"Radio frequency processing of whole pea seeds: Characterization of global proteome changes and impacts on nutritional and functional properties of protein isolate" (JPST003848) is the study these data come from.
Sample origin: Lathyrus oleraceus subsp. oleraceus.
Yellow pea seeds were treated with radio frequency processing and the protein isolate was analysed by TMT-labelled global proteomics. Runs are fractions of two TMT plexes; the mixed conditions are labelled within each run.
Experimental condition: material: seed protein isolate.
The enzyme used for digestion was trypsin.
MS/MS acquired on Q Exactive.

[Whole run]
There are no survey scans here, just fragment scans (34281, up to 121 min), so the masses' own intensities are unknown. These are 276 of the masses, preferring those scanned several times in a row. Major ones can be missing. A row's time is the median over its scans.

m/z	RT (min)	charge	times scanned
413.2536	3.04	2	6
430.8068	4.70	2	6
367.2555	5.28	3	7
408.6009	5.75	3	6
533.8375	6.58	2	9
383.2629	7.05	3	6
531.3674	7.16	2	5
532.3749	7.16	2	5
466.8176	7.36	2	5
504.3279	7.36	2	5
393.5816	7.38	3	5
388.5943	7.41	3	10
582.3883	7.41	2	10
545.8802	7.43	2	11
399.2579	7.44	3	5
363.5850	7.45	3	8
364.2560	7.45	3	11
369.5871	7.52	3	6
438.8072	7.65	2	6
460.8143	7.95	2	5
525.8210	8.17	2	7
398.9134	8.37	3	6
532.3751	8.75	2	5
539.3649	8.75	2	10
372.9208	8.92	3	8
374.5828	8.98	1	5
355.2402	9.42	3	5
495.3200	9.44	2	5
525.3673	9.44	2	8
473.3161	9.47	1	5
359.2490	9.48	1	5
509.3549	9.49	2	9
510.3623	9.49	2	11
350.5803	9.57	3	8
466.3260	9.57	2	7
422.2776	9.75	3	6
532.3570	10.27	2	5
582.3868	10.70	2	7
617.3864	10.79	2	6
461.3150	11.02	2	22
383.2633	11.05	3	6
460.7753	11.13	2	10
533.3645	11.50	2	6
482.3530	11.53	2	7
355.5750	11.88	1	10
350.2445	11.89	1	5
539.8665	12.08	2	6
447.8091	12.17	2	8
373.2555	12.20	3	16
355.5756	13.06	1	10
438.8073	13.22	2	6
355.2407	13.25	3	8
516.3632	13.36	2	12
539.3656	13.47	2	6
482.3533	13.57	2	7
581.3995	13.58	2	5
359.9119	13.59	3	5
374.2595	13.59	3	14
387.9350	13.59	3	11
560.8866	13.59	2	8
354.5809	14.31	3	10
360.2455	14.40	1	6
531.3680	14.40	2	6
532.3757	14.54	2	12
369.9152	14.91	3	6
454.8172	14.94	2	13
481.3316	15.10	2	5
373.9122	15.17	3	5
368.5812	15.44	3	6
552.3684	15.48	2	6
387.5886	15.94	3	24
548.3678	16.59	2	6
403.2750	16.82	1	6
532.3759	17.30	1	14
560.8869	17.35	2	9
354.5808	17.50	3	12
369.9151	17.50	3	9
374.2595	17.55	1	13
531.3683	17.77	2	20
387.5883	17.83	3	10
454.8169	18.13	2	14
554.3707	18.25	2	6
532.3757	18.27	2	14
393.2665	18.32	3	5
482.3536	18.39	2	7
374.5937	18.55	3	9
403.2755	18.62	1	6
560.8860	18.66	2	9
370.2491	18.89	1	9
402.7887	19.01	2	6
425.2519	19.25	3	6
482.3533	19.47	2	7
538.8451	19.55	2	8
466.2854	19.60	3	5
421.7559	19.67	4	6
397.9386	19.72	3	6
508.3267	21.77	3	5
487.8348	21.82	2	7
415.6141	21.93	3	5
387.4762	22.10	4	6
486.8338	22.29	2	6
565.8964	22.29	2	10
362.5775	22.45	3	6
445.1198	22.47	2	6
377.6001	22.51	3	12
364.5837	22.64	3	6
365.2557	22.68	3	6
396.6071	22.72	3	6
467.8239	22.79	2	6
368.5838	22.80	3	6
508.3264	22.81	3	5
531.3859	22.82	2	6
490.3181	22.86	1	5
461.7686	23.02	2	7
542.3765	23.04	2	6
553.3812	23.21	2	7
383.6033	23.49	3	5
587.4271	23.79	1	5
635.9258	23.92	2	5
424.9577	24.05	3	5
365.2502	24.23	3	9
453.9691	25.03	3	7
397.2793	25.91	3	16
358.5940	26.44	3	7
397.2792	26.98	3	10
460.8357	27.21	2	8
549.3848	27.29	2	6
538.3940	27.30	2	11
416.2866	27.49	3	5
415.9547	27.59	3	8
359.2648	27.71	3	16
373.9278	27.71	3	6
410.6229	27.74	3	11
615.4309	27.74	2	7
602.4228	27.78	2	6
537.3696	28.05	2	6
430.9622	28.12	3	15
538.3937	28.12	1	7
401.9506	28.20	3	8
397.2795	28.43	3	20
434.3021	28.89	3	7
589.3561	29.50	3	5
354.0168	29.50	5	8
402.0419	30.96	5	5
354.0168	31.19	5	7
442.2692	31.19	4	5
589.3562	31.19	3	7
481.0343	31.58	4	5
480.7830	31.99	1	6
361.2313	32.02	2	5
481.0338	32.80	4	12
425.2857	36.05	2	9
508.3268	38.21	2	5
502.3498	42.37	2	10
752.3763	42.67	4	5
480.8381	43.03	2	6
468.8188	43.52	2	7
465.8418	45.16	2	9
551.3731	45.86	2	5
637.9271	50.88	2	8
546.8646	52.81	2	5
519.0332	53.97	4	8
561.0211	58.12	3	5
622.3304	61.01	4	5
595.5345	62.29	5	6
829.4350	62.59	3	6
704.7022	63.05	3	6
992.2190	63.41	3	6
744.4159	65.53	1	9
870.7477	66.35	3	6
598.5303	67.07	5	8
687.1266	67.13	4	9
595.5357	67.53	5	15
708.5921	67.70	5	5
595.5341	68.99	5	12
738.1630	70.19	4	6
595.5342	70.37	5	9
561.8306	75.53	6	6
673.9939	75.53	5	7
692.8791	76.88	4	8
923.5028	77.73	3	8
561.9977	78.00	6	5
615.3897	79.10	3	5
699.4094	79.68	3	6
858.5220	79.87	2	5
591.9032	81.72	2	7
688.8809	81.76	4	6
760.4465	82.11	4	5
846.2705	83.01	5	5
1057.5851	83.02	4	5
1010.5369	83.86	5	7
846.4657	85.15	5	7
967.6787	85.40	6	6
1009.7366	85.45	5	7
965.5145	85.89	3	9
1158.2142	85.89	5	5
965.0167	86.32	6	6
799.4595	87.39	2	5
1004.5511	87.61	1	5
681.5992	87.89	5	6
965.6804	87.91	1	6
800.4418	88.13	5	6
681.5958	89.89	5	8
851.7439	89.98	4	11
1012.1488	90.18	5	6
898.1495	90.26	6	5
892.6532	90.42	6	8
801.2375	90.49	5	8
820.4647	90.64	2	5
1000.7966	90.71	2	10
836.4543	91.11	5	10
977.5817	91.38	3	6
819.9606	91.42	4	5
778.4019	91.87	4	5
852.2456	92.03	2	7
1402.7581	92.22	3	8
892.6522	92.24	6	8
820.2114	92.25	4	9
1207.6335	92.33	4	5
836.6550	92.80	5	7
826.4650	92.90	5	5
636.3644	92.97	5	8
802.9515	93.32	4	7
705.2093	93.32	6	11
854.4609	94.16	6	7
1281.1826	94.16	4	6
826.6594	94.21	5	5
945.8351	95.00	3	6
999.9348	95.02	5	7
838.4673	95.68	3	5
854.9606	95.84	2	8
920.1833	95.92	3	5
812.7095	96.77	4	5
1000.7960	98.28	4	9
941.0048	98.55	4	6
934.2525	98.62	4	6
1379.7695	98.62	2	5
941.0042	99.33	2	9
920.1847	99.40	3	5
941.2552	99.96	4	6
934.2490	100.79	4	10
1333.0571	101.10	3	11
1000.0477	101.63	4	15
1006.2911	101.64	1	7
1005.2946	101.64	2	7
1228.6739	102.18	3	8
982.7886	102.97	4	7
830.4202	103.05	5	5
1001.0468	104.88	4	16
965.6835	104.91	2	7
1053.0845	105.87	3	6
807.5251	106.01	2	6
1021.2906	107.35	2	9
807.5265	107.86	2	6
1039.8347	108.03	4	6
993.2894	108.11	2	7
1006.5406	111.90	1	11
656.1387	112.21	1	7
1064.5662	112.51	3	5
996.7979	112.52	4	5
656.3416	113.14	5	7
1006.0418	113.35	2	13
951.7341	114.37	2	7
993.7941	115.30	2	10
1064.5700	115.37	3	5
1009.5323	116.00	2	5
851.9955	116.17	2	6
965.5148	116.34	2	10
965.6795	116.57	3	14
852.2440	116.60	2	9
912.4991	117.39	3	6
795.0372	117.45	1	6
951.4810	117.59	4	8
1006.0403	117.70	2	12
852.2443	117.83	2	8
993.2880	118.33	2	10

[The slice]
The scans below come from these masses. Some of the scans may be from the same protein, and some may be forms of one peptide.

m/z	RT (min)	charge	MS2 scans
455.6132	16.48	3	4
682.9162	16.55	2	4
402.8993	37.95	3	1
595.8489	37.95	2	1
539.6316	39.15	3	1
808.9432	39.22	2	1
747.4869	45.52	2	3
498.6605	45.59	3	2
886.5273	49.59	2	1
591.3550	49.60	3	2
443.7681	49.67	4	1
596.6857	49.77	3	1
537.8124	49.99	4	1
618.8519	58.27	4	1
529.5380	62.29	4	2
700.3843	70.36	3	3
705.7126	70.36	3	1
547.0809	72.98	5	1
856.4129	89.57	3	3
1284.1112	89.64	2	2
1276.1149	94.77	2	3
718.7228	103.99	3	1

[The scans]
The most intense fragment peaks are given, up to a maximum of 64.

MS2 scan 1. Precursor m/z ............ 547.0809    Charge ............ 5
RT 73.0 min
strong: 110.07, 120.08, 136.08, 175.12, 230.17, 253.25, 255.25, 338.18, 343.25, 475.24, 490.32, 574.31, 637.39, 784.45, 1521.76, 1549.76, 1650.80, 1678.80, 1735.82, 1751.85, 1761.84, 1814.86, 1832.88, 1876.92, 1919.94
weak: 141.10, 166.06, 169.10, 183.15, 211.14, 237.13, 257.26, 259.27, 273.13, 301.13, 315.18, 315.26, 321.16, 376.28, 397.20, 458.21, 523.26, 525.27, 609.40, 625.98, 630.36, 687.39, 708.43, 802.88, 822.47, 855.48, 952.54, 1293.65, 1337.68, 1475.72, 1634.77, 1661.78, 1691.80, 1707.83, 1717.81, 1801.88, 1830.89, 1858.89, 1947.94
Candidates, best first:
#1 (+229.16)-IFFANQTYLPSETPAPLVHYR + a calcium ion in place of two protons (+37.947 Da) (site open) (prob. 0.90)
Marked peaks: 110.07 is imm. H, 120.08 is imm. F, 136.08 is imm. Y, 141.10 is PA-CO internal, 169.10 is PA internal, 175.12 is y1, 183.15 is LP-CO internal, 211.14 is LP internal, 230.17 is cleaved tag, 237.13 is VH internal, 273.13 is HY-CO internal, 301.13 is HY internal, 315.26 is a1, 321.16 is y2-NH3, 338.18 is y2, 343.25 is b1, 458.21 is y3-NH3, 475.24 is y3, 490.32 is b2, 574.31 is y4, 609.40 is a3, 637.39 is b3, 687.39 is y5, 708.43 is b4, 784.45 is y6, 822.47 is b5, 855.48 is y7, 952.54 is y8, 1650.80 is a12, 1661.78 is b12-NH3, 1678.80 is b12, 1761.84 is b13-H2O, 1858.89 is b14-H2O, 1919.94 is a15, 1947.94 is b15

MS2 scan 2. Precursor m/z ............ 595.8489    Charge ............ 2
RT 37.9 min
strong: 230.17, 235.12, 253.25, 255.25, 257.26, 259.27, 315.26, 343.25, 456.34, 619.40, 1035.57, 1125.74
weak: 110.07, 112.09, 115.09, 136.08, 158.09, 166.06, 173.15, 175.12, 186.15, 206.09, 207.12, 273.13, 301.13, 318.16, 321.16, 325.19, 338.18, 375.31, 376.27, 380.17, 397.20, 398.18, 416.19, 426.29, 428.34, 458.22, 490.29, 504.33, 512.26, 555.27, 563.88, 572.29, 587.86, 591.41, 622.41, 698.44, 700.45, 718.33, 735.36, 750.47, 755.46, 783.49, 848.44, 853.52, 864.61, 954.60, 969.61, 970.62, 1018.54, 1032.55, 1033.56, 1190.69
Candidates, best first:
#1 (+229.16)-LLYPHYR (prob. 0.98)
Marked peaks: 110.07 is imm. H, 112.09 is imm. R-NH3, 136.08 is imm. Y, 158.09 is y1-NH3, 175.12 is y1, 230.17 is cleaved tag, 315.26 is a1, 321.16 is y2-NH3, 338.18 is y2, 343.25 is b1, 398.18 is YPH internal, 428.34 is a2, 456.34 is b2, 458.22 is y3-NH3, 555.27 is y4-NH3, 572.29 is y4, 591.41 is a3, 619.40 is b3, 698.44 is b4-H2O, 718.33 is y5-NH3, 735.36 is y5, 848.44 is y6, 853.52 is b5, 1190.69 is parent

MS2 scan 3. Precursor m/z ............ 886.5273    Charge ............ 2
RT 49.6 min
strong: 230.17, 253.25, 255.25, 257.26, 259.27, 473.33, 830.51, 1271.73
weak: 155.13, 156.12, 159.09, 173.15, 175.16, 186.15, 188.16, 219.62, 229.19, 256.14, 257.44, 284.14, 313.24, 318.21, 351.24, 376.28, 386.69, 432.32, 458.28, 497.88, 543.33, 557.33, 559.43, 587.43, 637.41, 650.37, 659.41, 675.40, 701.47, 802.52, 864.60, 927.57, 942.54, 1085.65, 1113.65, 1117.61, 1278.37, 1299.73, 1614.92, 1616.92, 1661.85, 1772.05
Candidates, best first:
#1 (+229.16)-K(+229.16)NEPWWPK(+229.16) (prob. 0.99)
Marked peaks: 159.09 is imm. W, 230.17 is cleaved tag, 376.28 is y1, 473.33 is y2, 557.33 is b5++, 559.43 is a1, 587.43 is b1, 650.37 is b6++, 659.41 is y3, 701.47 is b2, 802.52 is a3, 830.51 is b3, 927.57 is b4, 942.54 is y5, 1085.65 is a5, 1113.65 is b5, 1271.73 is a6, 1299.73 is b6, 1772.05 is parent

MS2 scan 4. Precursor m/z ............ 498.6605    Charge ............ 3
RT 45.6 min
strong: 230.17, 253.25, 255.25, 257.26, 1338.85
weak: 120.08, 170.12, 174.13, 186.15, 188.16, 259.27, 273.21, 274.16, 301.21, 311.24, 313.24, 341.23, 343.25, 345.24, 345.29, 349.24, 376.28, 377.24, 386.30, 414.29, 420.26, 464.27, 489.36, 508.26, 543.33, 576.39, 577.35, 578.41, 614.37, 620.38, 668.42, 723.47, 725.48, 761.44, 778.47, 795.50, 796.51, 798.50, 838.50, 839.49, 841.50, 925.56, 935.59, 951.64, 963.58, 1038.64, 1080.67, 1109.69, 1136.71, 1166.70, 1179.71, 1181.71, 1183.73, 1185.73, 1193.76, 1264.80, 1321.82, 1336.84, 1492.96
Candidates, best first:
#1 (+229.16)-ALEAFK(+229.16)K(+229.16) (prob. 0.90)
Marked peaks: 120.08 is imm. F, 230.17 is cleaved tag, 273.21 is a1, 301.21 is b1, 376.28 is y1, 386.30 is a2, 414.29 is b2, 543.33 is b3, 614.37 is b4, 761.44 is b5, 951.64 is y4, 1080.67 is y5, 1193.76 is y6

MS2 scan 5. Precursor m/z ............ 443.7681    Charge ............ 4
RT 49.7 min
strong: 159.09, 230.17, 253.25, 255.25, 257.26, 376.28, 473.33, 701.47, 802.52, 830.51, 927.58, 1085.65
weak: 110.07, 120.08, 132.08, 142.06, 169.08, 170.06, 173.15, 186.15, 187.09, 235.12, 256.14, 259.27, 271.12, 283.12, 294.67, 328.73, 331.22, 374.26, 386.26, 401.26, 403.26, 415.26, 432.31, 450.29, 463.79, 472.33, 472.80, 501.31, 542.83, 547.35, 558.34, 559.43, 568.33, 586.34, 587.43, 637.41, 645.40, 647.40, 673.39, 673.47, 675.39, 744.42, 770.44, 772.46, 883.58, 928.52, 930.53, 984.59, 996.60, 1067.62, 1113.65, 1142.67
Same neutral mass as scan 3, in a different charge state and at about the same time. Shared peaks include scan 3's b1, b2, b3, b4, b5, y1 and y2.
Candidates, best first:
#1 (+229.16)-K(+229.16)NEPWWPK(+229.16) (prob. 0.99)
Marked peaks: 159.09 is imm. W, 230.17 is cleaved tag, 376.28 is y1, 473.33 is y2, 559.43 is a1, 587.43 is b1, 673.47 is a2, 701.47 is b2, 802.52 is a3, 830.51 is b3, 927.58 is b4, 1085.65 is a5, 1113.65 is b5

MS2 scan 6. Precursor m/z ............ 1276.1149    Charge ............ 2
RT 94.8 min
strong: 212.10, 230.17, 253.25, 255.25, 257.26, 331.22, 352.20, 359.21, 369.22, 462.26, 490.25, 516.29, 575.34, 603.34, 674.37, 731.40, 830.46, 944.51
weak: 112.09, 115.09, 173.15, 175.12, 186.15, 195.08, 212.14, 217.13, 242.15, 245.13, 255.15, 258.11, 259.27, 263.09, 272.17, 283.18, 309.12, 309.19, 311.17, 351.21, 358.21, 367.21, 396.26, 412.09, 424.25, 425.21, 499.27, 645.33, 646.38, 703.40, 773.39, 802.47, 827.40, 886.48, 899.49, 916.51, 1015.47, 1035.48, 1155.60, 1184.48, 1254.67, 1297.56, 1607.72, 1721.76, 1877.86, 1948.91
Candidates, best first:
#1 [+229.1629]-EMLAGVNPNVIC[+45.9877]C[+45.9877]LQEFPPR (prob. 0.90)
Marked peaks: 112.09 is imm. R-NH3, 175.12 is y1, 212.10 is NP internal, 217.13 is FP-CO internal, 230.17 is cleaved tag, 242.15 is LQ internal, 245.13 is FP internal, 255.15 is y2-NH3, 258.11 is QE internal, 263.09 is IC[+45.9877] internal, 272.17 is y2, 311.17 is VNP internal, 331.22 is a1, 351.21 is y3-H2O, 352.20 is y3-NH3, 359.21 is b1, 369.22 is y3, 412.09 is IC[+45.9877]C[+45.9877] internal, 424.25 is PNVI internal, 425.21 is VNPN internal, 462.26 is a2, 490.25 is b2, 499.27 is y4-NH3, 516.29 is y4, 575.34 is a3, 603.34 is b3, 645.33 is y5, 646.38 is a4, 674.37 is b4, 703.40 is a5, 731.40 is b5, 773.39 is y6, 802.47 is a6, 830.46 is b6, 886.48 is y7, 916.51 is a7, 944.51 is b7, 1035.48 is y8, 1155.60 is b9, 1184.48 is y9, 1254.67 is b10, 1297.56 is y10, 1607.72 is y13, 1721.76 is y14, 1877.86 is y16, 1948.91 is y17

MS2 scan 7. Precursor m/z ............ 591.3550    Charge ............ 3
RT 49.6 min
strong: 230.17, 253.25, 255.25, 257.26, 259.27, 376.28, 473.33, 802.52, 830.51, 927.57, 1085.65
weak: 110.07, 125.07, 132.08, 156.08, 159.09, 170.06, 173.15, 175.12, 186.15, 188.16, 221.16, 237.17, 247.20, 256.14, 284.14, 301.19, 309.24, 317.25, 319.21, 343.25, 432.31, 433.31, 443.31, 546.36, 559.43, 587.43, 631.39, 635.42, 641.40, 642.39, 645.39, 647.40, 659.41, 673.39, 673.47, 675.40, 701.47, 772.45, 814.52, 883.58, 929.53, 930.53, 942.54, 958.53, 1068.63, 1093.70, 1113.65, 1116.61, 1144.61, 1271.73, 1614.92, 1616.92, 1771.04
Same neutral mass as scan 5, in a different charge state and at about the same time. Shared peaks include scan 5's b1, b2, b3, b4, b5, y1 and y2.
Candidates, best first:
#1 (+229.16)-K(+229.16)NEPWWPK(+229.16) (prob. 0.99)
Marked peaks: 159.09 is imm. W, 230.17 is cleaved tag, 237.17 is y2++, 256.14 is PW-CO internal, 284.14 is PW internal, 376.28 is y1, 473.33 is y2, 559.43 is a1, 587.43 is b1, 641.40 is y3-H2O, 642.39 is y3-NH3, 659.41 is y3, 673.47 is a2, 701.47 is b2, 802.52 is a3, 830.51 is b3, 927.57 is b4, 942.54 is y5, 1085.65 is a5, 1113.65 is b5

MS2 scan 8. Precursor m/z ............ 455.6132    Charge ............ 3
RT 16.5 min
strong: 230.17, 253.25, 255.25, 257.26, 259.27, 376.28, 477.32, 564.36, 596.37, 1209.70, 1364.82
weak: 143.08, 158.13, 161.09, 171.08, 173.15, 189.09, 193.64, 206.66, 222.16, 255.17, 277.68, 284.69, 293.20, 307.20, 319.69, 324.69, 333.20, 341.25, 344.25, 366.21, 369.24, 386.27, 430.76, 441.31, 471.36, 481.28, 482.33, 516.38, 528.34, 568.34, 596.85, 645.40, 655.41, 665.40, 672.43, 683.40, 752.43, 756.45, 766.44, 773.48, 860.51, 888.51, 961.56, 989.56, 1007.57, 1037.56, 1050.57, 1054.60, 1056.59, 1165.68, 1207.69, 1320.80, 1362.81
Candidates, best first:
#1 (+229.16)-RINSTSTK(+229.16) (prob. 0.99)
Marked peaks: 193.64 is b1++, 230.17 is cleaved tag, 307.20 is b3++, 376.28 is y1, 386.27 is b1, 471.36 is a2, 477.32 is y2, 481.28 is y7-H2O++, 482.33 is b2-NH3, 564.36 is y3, 596.37 is b3-NH3, 665.40 is y4, 683.40 is b4-NH3, 752.43 is y5, 860.51 is a6, 888.51 is b6, 961.56 is y7-H2O, 989.56 is b7, 1364.82 is parent

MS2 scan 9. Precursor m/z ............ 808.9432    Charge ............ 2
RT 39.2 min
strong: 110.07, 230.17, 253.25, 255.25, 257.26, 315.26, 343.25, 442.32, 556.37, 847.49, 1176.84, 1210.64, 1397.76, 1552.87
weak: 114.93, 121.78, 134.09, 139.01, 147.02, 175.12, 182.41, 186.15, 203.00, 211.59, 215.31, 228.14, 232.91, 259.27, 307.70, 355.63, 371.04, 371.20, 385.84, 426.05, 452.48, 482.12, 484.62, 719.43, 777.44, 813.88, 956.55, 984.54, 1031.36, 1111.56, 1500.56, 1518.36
Candidates, best first:
#1 (+229.16)-LVNYQHLM(+15.99)PTR (prob. 0.99)
Marked peaks: 110.07 is imm. H, 175.12 is y1, 230.17 is cleaved tag, 315.26 is a1, 343.25 is b1, 442.32 is b2, 556.37 is b3, 719.43 is b4, 847.49 is b5, 1111.56 is y9-CH4SO, 1210.64 is y10-CH4SO

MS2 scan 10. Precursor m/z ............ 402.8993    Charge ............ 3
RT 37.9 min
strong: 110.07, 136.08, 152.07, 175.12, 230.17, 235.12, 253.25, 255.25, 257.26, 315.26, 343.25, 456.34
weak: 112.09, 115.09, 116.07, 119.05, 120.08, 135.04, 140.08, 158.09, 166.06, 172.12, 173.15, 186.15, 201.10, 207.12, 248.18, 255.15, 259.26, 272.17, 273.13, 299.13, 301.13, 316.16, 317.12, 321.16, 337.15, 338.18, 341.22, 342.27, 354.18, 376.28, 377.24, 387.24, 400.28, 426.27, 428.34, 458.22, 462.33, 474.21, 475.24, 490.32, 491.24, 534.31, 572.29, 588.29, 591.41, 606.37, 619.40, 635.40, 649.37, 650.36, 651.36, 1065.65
Candidates, best first:
#1 (+229.16)-LLYP(+15.99)HYR (prob. 0.45)
#2 (+229.16)-LLYPH(+15.99)YR (prob. 0.20)
Marked peaks (top candidate): 110.07 is imm. H, 112.09 is imm. R-NH3, 136.08 is imm. Y, 158.09 is y1-NH3, 175.12 is y1, 230.17 is cleaved tag, 273.13 is HY-CO internal, 301.13 is HY internal, 315.26 is a1, 321.16 is y2-NH3, 338.18 is y2, 343.25 is b1, 428.34 is a2, 456.34 is b2, 458.22 is y3-NH3, 475.24 is y3, 588.29 is y4, 591.41 is a3, 619.40 is b3

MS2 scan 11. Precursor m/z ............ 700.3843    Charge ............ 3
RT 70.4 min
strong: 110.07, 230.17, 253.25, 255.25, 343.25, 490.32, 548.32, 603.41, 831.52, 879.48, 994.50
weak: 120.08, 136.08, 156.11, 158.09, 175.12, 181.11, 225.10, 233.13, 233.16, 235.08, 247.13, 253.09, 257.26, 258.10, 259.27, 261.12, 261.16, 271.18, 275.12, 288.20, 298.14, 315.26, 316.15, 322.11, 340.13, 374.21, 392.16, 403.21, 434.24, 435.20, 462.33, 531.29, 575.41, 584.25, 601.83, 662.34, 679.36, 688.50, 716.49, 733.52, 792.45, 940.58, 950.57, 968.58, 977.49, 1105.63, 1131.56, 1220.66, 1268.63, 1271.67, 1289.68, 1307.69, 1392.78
Candidates, best first:
#1 (+229.16)-LFLLDHHDSIMPYLR (prob. 0.65)
#2 (+229.16)-LFILDHHDSLMPYLR (prob. 0.35)
Marked peaks (top candidate): 110.07 is imm. H, 120.08 is imm. F, 136.08 is imm. Y, 158.09 is y1-NH3, 175.12 is y1, 225.10 is DH-CO internal, 230.17 is cleaved tag, 233.13 is PY-CO internal, 233.16 is FL-CO internal, 247.13 is HH-CO internal, 253.09 is DH internal, 261.12 is PY internal, 261.16 is FL internal, 271.18 is y2-NH3, 275.12 is HH internal, 288.20 is y2, 298.14 is DSI-H2O internal, 315.26 is a1, 316.15 is DSI internal, 322.11 is HDS-H2O internal, 340.13 is HDS internal, 343.25 is b1, 374.21 is PYL internal, 392.16 is MPY internal, 434.24 is y3-NH3, 462.33 is a2, 490.32 is b2, 531.29 is y4-NH3, 548.32 is y4, 575.41 is a3, 601.83 is b8-H2O++, 603.41 is b3, 662.34 is y5-NH3, 679.36 is y5, 688.50 is a4, 716.49 is b4, 792.45 is y6, 831.52 is b5, 879.48 is y7, 940.58 is a6, 950.57 is b6-H2O, 968.58 is b6, 994.50 is y8, 1105.63 is b7, 1131.56 is y9, 1220.66 is b8, 1268.63 is y10, 1289.68 is b9-H2O, 1307.69 is b9

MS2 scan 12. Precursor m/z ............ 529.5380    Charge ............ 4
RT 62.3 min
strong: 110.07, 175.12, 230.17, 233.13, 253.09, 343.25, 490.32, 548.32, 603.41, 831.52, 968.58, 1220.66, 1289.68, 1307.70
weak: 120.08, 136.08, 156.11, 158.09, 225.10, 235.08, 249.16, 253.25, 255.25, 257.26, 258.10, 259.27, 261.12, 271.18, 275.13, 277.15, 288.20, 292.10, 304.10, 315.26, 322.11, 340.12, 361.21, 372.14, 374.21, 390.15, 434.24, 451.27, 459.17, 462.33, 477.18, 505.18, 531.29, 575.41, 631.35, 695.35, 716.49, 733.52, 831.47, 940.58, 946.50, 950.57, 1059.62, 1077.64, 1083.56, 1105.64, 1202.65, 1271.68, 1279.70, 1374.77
Candidates, best first:
#1 (+229.16)-LFLLDHHDSIM(+15.99)PYLR (prob. 0.65)
#2 (+229.16)-LFILDHHDSLM(+15.99)PYLR (prob. 0.35)
Marked peaks (top candidate): 110.07 is imm. H, 120.08 is imm. F, 136.08 is imm. Y, 158.09 is y1-NH3, 175.12 is y1, 225.10 is DH-CO internal, 230.17 is cleaved tag, 233.13 is PY-CO internal, 249.16 is YL-CO internal, 253.09 is DH internal, 261.12 is PY internal, 271.18 is y2-NH3, 275.13 is HH internal, 277.15 is YL internal, 288.20 is y2, 315.26 is a1, 322.11 is HDS-H2O internal, 340.12 is HDS internal, 343.25 is b1, 374.21 is PYL internal, 390.15 is DHH internal, 434.24 is y3-NH3, 451.27 is y3, 462.33 is a2, 477.18 is HHDS internal, 490.32 is b2, 505.18 is DHHD internal, 531.29 is y4-NH3, 548.32 is y4, 575.41 is a3, 603.41 is b3, 631.35 is y5-CH4SO, 695.35 is y5, 716.49 is b4, 831.47 is y7-CH4SO, 831.52 is b5, 940.58 is a6, 946.50 is y8-CH4SO, 950.57 is b6-H2O, 968.58 is b6, 1077.64 is a7, 1083.56 is y9-CH4SO, 1105.64 is b7, 1202.65 is b8-H2O, 1220.66 is b8, 1279.70 is a9, 1289.68 is b9-H2O, 1307.70 is b9

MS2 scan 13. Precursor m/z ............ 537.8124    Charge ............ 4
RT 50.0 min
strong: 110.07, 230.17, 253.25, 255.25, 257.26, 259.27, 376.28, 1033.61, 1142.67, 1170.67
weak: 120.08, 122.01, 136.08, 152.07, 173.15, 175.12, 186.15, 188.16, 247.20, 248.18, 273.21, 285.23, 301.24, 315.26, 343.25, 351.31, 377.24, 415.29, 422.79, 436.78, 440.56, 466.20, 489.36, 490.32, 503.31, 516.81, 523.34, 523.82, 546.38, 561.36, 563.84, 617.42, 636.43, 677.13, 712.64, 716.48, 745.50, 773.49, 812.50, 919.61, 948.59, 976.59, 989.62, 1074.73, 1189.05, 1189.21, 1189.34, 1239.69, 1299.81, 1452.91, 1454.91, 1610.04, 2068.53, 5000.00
Candidates, best first:
#1 [+229.1629]-EK[+229.1629]PYGHC[+45.9877]LVAGIK[+229.1629] (prob. 0.90)
Marked peaks: 110.07 is imm. H, 136.08 is imm. Y, 230.17 is cleaved tag, 376.28 is y1, 415.29 is y6++, 440.56 is b7+++, 489.36 is y2, 546.38 is y3, 617.42 is y4, 948.59 is a4, 976.59 is b4, 1033.61 is b5, 1142.67 is a6, 1170.67 is b6

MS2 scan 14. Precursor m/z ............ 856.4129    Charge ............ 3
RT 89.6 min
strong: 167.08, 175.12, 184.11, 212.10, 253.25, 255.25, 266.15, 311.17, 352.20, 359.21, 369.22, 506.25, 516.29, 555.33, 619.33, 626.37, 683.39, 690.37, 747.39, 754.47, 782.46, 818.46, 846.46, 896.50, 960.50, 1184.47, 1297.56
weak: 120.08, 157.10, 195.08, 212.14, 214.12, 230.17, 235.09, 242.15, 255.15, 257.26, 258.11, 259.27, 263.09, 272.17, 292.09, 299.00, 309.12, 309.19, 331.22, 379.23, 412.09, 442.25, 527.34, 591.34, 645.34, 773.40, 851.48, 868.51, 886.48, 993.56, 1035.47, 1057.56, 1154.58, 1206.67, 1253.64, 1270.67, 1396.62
Against scan 6, the neutral mass is about 16.00 Da heavier. The peaks in common include that scan's y3, y4, y5, y6, y7, y8, y9 and y10. Shifted by that mass: scan 6's b2 to 506.25, b3 to 619.33, b4 to 690.37, b5 to 747.39, b6 to 846.46.
Candidates, best first:
#1 [+229.1629]-EM[+15.9949]LAGVNPNVIC[+45.9877]C[+45.9877]LQEFPPR (prob. 0.90)
Marked peaks: 120.08 is imm. F, 157.10 is GV internal, 175.12 is y1, 184.11 is NP-CO internal, 212.10 is NP internal, 214.12 is VN internal, 230.17 is cleaved tag, 235.09 is IC[+45.9877]-CO internal, 242.15 is LQ internal, 255.15 is y2-NH3, 258.11 is QE internal, 263.09 is IC[+45.9877] internal, 272.17 is y2, 299.00 is C[+45.9877]C[+45.9877] internal, 311.17 is VNP internal, 331.22 is a1, 352.20 is y3-NH3, 359.21 is b1, 369.22 is y3, 412.09 is IC[+45.9877]C[+45.9877] internal, 442.25 is b2-CH4SO, 506.25 is b2, 516.29 is y4, 555.33 is b3-CH4SO, 591.34 is a3, 619.33 is b3, 626.37 is b4-CH4SO, 645.34 is y5, 683.39 is b5-CH4SO, 690.37 is b4, 747.39 is b5, 773.40 is y6, 782.46 is b6-CH4SO, 818.46 is a6, 846.46 is b6, 886.48 is y7, 896.50 is b7-CH4SO, 960.50 is b7, 993.56 is b8-CH4SO, 1035.47 is y8, 1057.56 is b8, 1154.58 is b9-NH3, 1184.47 is y9, 1206.67 is b10-CH4SO, 1253.64 is b10-NH3, 1270.67 is b10, 1297.56 is y10, 1396.62 is y11

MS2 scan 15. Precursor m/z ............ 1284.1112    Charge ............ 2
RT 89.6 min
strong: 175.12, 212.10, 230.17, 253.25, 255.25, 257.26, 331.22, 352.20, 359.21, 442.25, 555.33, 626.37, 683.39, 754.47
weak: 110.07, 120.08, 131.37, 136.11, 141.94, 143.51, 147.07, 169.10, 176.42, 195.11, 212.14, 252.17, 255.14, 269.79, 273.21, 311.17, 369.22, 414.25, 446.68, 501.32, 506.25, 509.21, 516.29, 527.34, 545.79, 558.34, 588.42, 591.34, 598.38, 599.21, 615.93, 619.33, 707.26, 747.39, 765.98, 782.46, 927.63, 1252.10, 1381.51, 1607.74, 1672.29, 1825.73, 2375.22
Same neutral mass as scan 14, in a different charge state and at about the same time. Shared peaks include that scan's b1, b2, b3, b5, y1, y3 and y4.
Candidates, best first:
#1 [+229.1629]-EM[+15.9949]LAGVNPNVIC[+45.9877]C[+45.9877]LQEFPPR (prob. 0.90)
Marked peaks: 120.08 is imm. F, 175.12 is y1, 230.17 is cleaved tag, 255.14 is y2-NH3, 311.17 is VNP internal, 331.22 is a1, 352.20 is y3-NH3, 359.21 is b1, 369.22 is y3, 442.25 is b2-CH4SO, 506.25 is b2, 516.29 is y4, 555.33 is b3-CH4SO, 591.34 is a3, 619.33 is b3, 626.37 is b4-CH4SO, 683.39 is b5-CH4SO, 747.39 is b5, 782.46 is b6-CH4SO

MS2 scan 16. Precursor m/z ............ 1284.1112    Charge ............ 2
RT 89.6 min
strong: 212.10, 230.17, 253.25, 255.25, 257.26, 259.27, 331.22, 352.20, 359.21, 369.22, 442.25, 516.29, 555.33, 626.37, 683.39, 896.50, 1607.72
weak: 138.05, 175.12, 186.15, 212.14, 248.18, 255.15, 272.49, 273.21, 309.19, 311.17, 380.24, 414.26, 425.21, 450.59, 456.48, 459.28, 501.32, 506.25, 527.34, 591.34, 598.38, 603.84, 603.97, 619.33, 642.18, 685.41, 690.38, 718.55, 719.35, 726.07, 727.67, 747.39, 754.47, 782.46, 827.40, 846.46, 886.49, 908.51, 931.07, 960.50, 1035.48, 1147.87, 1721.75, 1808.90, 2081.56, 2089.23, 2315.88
Same precursor as scan 15 and at about the same time. Recurring here: scan 15's b1, b2, b3, b5, y1, y3 and y4.
Candidates, best first:
#1 [+229.1629]-EM[+15.9949]LAGVNPNVIC[+45.9877]C[+45.9877]LQEFPPR (prob. 0.90)
Marked peaks: 175.12 is y1, 230.17 is cleaved tag, 255.15 is y2-NH3, 311.17 is VNP internal, 331.22 is a1, 352.20 is y3-NH3, 359.21 is b1, 369.22 is y3, 425.21 is VNPN internal, 442.25 is b2-CH4SO, 506.25 is b2, 516.29 is y4, 555.33 is b3-CH4SO, 591.34 is a3, 619.33 is b3, 626.37 is b4-CH4SO, 683.39 is b5-CH4SO, 690.38 is b4, 747.39 is b5, 782.46 is b6-CH4SO, 846.46 is b6, 886.49 is y7, 960.50 is b7, 1035.48 is y8, 1607.72 is y13

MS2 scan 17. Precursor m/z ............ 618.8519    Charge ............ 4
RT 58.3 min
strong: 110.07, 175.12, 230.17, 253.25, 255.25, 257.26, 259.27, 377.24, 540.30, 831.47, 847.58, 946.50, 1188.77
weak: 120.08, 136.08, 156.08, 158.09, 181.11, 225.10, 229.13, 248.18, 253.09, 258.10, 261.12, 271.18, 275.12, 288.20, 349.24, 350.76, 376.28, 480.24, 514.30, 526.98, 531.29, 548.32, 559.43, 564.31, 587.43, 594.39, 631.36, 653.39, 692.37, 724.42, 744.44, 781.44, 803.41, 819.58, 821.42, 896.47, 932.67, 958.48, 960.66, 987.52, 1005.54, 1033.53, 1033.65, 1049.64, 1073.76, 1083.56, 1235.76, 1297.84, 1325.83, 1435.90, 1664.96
Candidates, best first:
#1 (+229.16)-K(+229.16)LFLLDHHDSIM(+15.99)PYLR (prob. 0.65)
#2 (+229.16)-K(+229.16)LFILDHHDSLM(+15.99)PYLR (prob. 0.35)
Marked peaks (top candidate): 110.07 is imm. H, 120.08 is imm. F, 136.08 is imm. Y, 158.09 is y1-NH3, 175.12 is y1, 230.17 is cleaved tag, 271.18 is y2-NH3, 288.20 is y2, 350.76 is b2++, 531.29 is y4-NH3, 548.32 is y4, 559.43 is a1, 587.43 is b1, 631.36 is y5-CH4SO, 744.44 is y6-CH4SO, 819.58 is a3, 831.47 is y7-CH4SO, 847.58 is b3, 932.67 is a4, 946.50 is y8-CH4SO, 960.66 is b4, 1073.76 is b5, 1083.56 is y9-CH4SO, 1188.77 is b6, 1297.84 is a7, 1325.83 is b7, 1664.96 is b10

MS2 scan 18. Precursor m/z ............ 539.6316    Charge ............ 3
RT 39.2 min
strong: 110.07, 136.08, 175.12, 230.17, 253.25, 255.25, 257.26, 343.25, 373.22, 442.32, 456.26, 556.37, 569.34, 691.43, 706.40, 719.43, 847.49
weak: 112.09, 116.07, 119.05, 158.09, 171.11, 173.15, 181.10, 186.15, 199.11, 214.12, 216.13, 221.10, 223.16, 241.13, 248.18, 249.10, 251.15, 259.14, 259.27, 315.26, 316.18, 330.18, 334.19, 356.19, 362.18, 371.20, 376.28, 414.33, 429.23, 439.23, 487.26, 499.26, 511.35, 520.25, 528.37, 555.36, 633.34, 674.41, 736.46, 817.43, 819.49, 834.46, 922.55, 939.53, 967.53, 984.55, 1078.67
The same neutral mass as scan 9, in a different charge state and at about the same time. Shared peaks include that scan's b1, b2, b3, b4, b5 and y1.
Candidates, best first:
#1 (+229.16)-LVNYQHLM(+15.99)PTR (prob. 0.99)
Marked peaks: 110.07 is imm. H, 112.09 is imm. R-NH3, 136.08 is imm. Y, 158.09 is y1-NH3, 171.11 is PT-CO internal, 175.12 is y1, 181.10 is PT-H2O internal, 199.11 is PT internal, 214.12 is VN internal, 223.16 is HL-CO internal, 230.17 is cleaved tag, 251.15 is HL internal, 259.14 is y2-NH3, 315.26 is a1, 343.25 is b1, 356.19 is y3-NH3, 373.22 is y3, 414.33 is a2, 442.32 is b2, 456.26 is y4-CH4SO, 520.25 is y4, 528.37 is a3, 556.37 is b3, 569.34 is y5-CH4SO, 633.34 is y5, 691.43 is a4, 706.40 is y6-CH4SO, 719.43 is b4, 819.49 is a5, 834.46 is y7-CH4SO, 847.49 is b5, 984.55 is b6

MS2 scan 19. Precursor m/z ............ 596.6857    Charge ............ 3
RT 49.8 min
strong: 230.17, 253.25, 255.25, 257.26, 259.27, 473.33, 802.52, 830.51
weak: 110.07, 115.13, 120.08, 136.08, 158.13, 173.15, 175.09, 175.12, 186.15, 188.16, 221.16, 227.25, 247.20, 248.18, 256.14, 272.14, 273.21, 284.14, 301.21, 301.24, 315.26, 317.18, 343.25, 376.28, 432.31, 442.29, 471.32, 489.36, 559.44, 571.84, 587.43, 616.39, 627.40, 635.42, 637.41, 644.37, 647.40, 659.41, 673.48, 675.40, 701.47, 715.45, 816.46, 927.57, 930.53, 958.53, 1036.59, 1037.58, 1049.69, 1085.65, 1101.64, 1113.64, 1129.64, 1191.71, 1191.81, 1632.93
Against scan 5, the neutral mass is about 15.99 Da heavier. Shared peaks include that scan's b1, b2, b3, b4, b5, y1 and y2.
Candidates, best first:
#1 (+229.16)-K(+229.16)NEPWW(+15.99)PK(+229.16) (prob. 0.55)
#2 (+229.16)-K(+229.16)NEPW(+15.99)WPK(+229.16) (prob. 0.15)
Marked peaks (top candidate): 230.17 is cleaved tag, 376.28 is y1, 473.33 is y2, 559.44 is a1, 587.43 is b1, 673.48 is a2, 675.40 is y3, 701.47 is b2, 802.52 is a3, 830.51 is b3, 927.57 is b4, 958.53 is y5, 1085.65 is a5, 1113.64 is b5

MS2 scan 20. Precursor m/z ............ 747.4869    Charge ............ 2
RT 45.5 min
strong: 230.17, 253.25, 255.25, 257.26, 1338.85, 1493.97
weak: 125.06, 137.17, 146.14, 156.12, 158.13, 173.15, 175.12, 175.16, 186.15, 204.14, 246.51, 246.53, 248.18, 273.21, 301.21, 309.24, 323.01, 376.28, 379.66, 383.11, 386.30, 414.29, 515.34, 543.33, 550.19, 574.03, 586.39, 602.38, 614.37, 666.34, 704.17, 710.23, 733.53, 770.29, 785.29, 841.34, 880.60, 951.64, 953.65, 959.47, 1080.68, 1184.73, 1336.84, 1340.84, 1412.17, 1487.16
The same neutral mass as scan 4, at another charge and at about the same time. Recurring here: that scan's b1, b2, b3, b4, y1, y4 and y5.
Candidates, best first:
#1 (+229.16)-ALEAFK(+229.16)K(+229.16) (prob. 0.90)
Marked peaks: 230.17 is cleaved tag, 273.21 is a1, 301.21 is b1, 376.28 is y1, 386.30 is a2, 414.29 is b2, 515.34 is a3, 543.33 is b3, 614.37 is b4, 733.53 is y2, 880.60 is y3, 951.64 is y4, 1080.68 is y5, 1493.97 is parent

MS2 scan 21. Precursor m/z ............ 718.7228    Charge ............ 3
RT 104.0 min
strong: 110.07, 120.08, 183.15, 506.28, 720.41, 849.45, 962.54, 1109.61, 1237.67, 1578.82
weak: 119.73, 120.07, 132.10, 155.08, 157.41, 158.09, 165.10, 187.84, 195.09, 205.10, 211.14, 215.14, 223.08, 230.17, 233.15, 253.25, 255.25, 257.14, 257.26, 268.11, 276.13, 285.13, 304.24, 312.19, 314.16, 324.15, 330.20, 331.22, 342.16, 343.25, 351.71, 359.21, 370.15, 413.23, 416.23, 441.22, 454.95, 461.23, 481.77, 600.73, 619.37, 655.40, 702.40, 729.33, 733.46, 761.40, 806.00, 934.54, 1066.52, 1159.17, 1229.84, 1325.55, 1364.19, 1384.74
Candidates, best first:
#1 (+229.16)-EFLTELFQFHGFVPLT (prob. 0.99)
Marked peaks: 110.07 is imm. H, 120.07 is y1, 120.08 is imm. F, 183.15 is PL-CO internal, 195.09 is HG internal, 205.10 is GF internal, 211.14 is PL internal, 215.14 is y2-H2O, 230.17 is cleaved tag, 233.15 is y2, 257.14 is FH-CO internal, 276.13 is FQ internal, 285.13 is FH internal, 312.19 is y3-H2O, 330.20 is y3, 331.22 is a1, 342.16 is FHG internal, 359.21 is b1, 441.22 is HGFV internal, 506.28 is b2, 619.37 is b3, 702.40 is b4-H2O, 720.41 is b4, 761.40 is b10++, 849.45 is b5, 934.54 is a6, 962.54 is b6, 1109.61 is b7, 1237.67 is b8, 1384.74 is b9, 1578.82 is b11

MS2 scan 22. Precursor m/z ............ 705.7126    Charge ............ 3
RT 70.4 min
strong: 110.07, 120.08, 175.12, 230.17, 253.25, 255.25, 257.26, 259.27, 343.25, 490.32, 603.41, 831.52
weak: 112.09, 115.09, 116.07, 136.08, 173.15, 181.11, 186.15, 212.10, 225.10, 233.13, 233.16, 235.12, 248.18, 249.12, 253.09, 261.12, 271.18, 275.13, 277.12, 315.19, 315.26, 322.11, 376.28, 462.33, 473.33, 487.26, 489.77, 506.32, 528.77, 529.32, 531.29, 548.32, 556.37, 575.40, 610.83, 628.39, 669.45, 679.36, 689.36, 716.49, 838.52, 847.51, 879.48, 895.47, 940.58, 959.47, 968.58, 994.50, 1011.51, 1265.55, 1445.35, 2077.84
Candidates, best first:
#1 (+229.16)-LFLLDHHDSIM(+15.99)PYLR (prob. 0.60)
#2 (+229.16)-LFILDHHDSLM(+15.99)PYLR (prob. 0.35)
Marked peaks (top candidate): 110.07 is imm. H, 112.09 is imm. R-NH3, 120.08 is imm. F, 136.08 is imm. Y, 175.12 is y1, 225.10 is DH-CO internal, 230.17 is cleaved tag, 233.13 is PY-CO internal, 253.09 is DH internal, 261.12 is PY internal, 271.18 is y2-NH3, 275.13 is HH internal, 315.26 is a1, 343.25 is b1, 462.33 is a2, 490.32 is b2, 531.29 is y4-NH3, 548.32 is y4, 603.41 is b3, 610.83 is b8++, 716.49 is b4, 831.52 is b5, 895.47 is y7, 940.58 is a6, 968.58 is b6

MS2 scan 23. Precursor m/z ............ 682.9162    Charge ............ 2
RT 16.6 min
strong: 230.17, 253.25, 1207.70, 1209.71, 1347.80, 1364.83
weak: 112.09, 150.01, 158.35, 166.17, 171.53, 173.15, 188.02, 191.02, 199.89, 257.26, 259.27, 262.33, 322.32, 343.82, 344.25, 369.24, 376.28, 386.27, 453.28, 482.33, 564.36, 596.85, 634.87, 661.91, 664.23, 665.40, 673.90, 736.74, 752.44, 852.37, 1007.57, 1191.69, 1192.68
Same neutral mass as scan 8, in a different charge state and at about the same time. The peaks in common include scan 8's b1, y1, y3, y4 and y5.
Candidates, best first:
#1 (+229.16)-RINSTSTK(+229.16) (prob. 0.90)
Marked peaks: 112.09 is imm. R-NH3, 230.17 is cleaved tag, 376.28 is y1, 386.27 is b1, 482.33 is b2-NH3, 564.36 is y3, 665.40 is y4, 752.44 is y5, 1364.83 is parent

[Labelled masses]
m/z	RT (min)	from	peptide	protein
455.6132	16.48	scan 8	(+229.16)-RINSTSTK(+229.16)	LOX1.3
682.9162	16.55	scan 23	(+229.16)-RINSTSTK(+229.16)	LOX1.3
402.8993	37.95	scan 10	(+229.16)-LLYP(+15.99)HYR (only a guess)	LOX1.3, if the peptide is right
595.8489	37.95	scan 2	(+229.16)-LLYPHYR	LOX1.3
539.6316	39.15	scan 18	(+229.16)-LVNYQHLM(+15.99)PTR	RPL27
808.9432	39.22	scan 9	(+229.16)-LVNYQHLM(+15.99)PTR	RPL27
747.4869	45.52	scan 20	(+229.16)-ALEAFK(+229.16)K(+229.16)	LOX1.3
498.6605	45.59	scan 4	(+229.16)-ALEAFK(+229.16)K(+229.16)	LOX1.3
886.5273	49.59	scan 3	(+229.16)-K(+229.16)NEPWWPK(+229.16)	LOX1.3
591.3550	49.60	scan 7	(+229.16)-K(+229.16)NEPWWPK(+229.16)	LOX1.3
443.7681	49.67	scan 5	(+229.16)-K(+229.16)NEPWWPK(+229.16)	LOX1.3
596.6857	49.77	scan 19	(+229.16)-K(+229.16)NEPWW(+15.99)PK(+229.16) (uncertain)	LOX1.3, if the peptide is right
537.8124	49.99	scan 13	[+229.1629]-EK[+229.1629]PYGHC[+45.9877]LVAGIK[+229.1629]	RPL27
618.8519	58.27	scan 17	(+229.16)-K(+229.16)LFLLDHHDSIM(+15.99)PYLR (I or L uncertain)	LOX1.3
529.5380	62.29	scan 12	(+229.16)-LFLLDHHDSIM(+15.99)PYLR (I or L uncertain)	LOX1.3
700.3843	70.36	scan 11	(+229.16)-LFLLDHHDSIMPYLR (I or L uncertain)	LOX1.3
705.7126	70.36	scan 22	(+229.16)-LFLLDHHDSIM(+15.99)PYLR (I or L uncertain)	LOX1.3
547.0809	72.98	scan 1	(+229.16)-IFFANQTYLPSETPAPLVHYR with a calcium ion in place of two protons (+37.947 Da) (unlocalised)	LOX1.3
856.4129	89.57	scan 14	[+229.1629]-EM[+15.9949]LAGVNPNVIC[+45.9877]C[+45.9877]LQEFPPR	LOX1.3
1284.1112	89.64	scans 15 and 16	[+229.1629]-EM[+15.9949]LAGVNPNVIC[+45.9877]C[+45.9877]LQEFPPR	LOX1.3
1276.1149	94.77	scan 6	[+229.1629]-EMLAGVNPNVIC[+45.9877]C[+45.9877]LQEFPPR	LOX1.3
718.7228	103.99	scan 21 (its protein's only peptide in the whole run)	(+229.16)-EFLTELFQFHGFVPLT	accD (rests on one peptide)

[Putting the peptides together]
- Scans 1, 2, 3, 4, 5, 6, 7, 8, 11, 12, 14, 15, 16, 17, 20, 22 and 23: 8 peptides of Seed linoleate 9S-lipoxygenase-3 (LOX1.3, P09918). These scans cover residues 163-183, 371-390, 427-450, 550-556, 684-691 and 801-807 of its 861 residues. Scans 10 and 19 may belong here too.
- Scans 9, 13 and 18: 2 peptides of Large ribosomal subunit protein eL27 (RPL27, Q05462). These scans cover residues 35-47 and 74-84 of its 135 residues.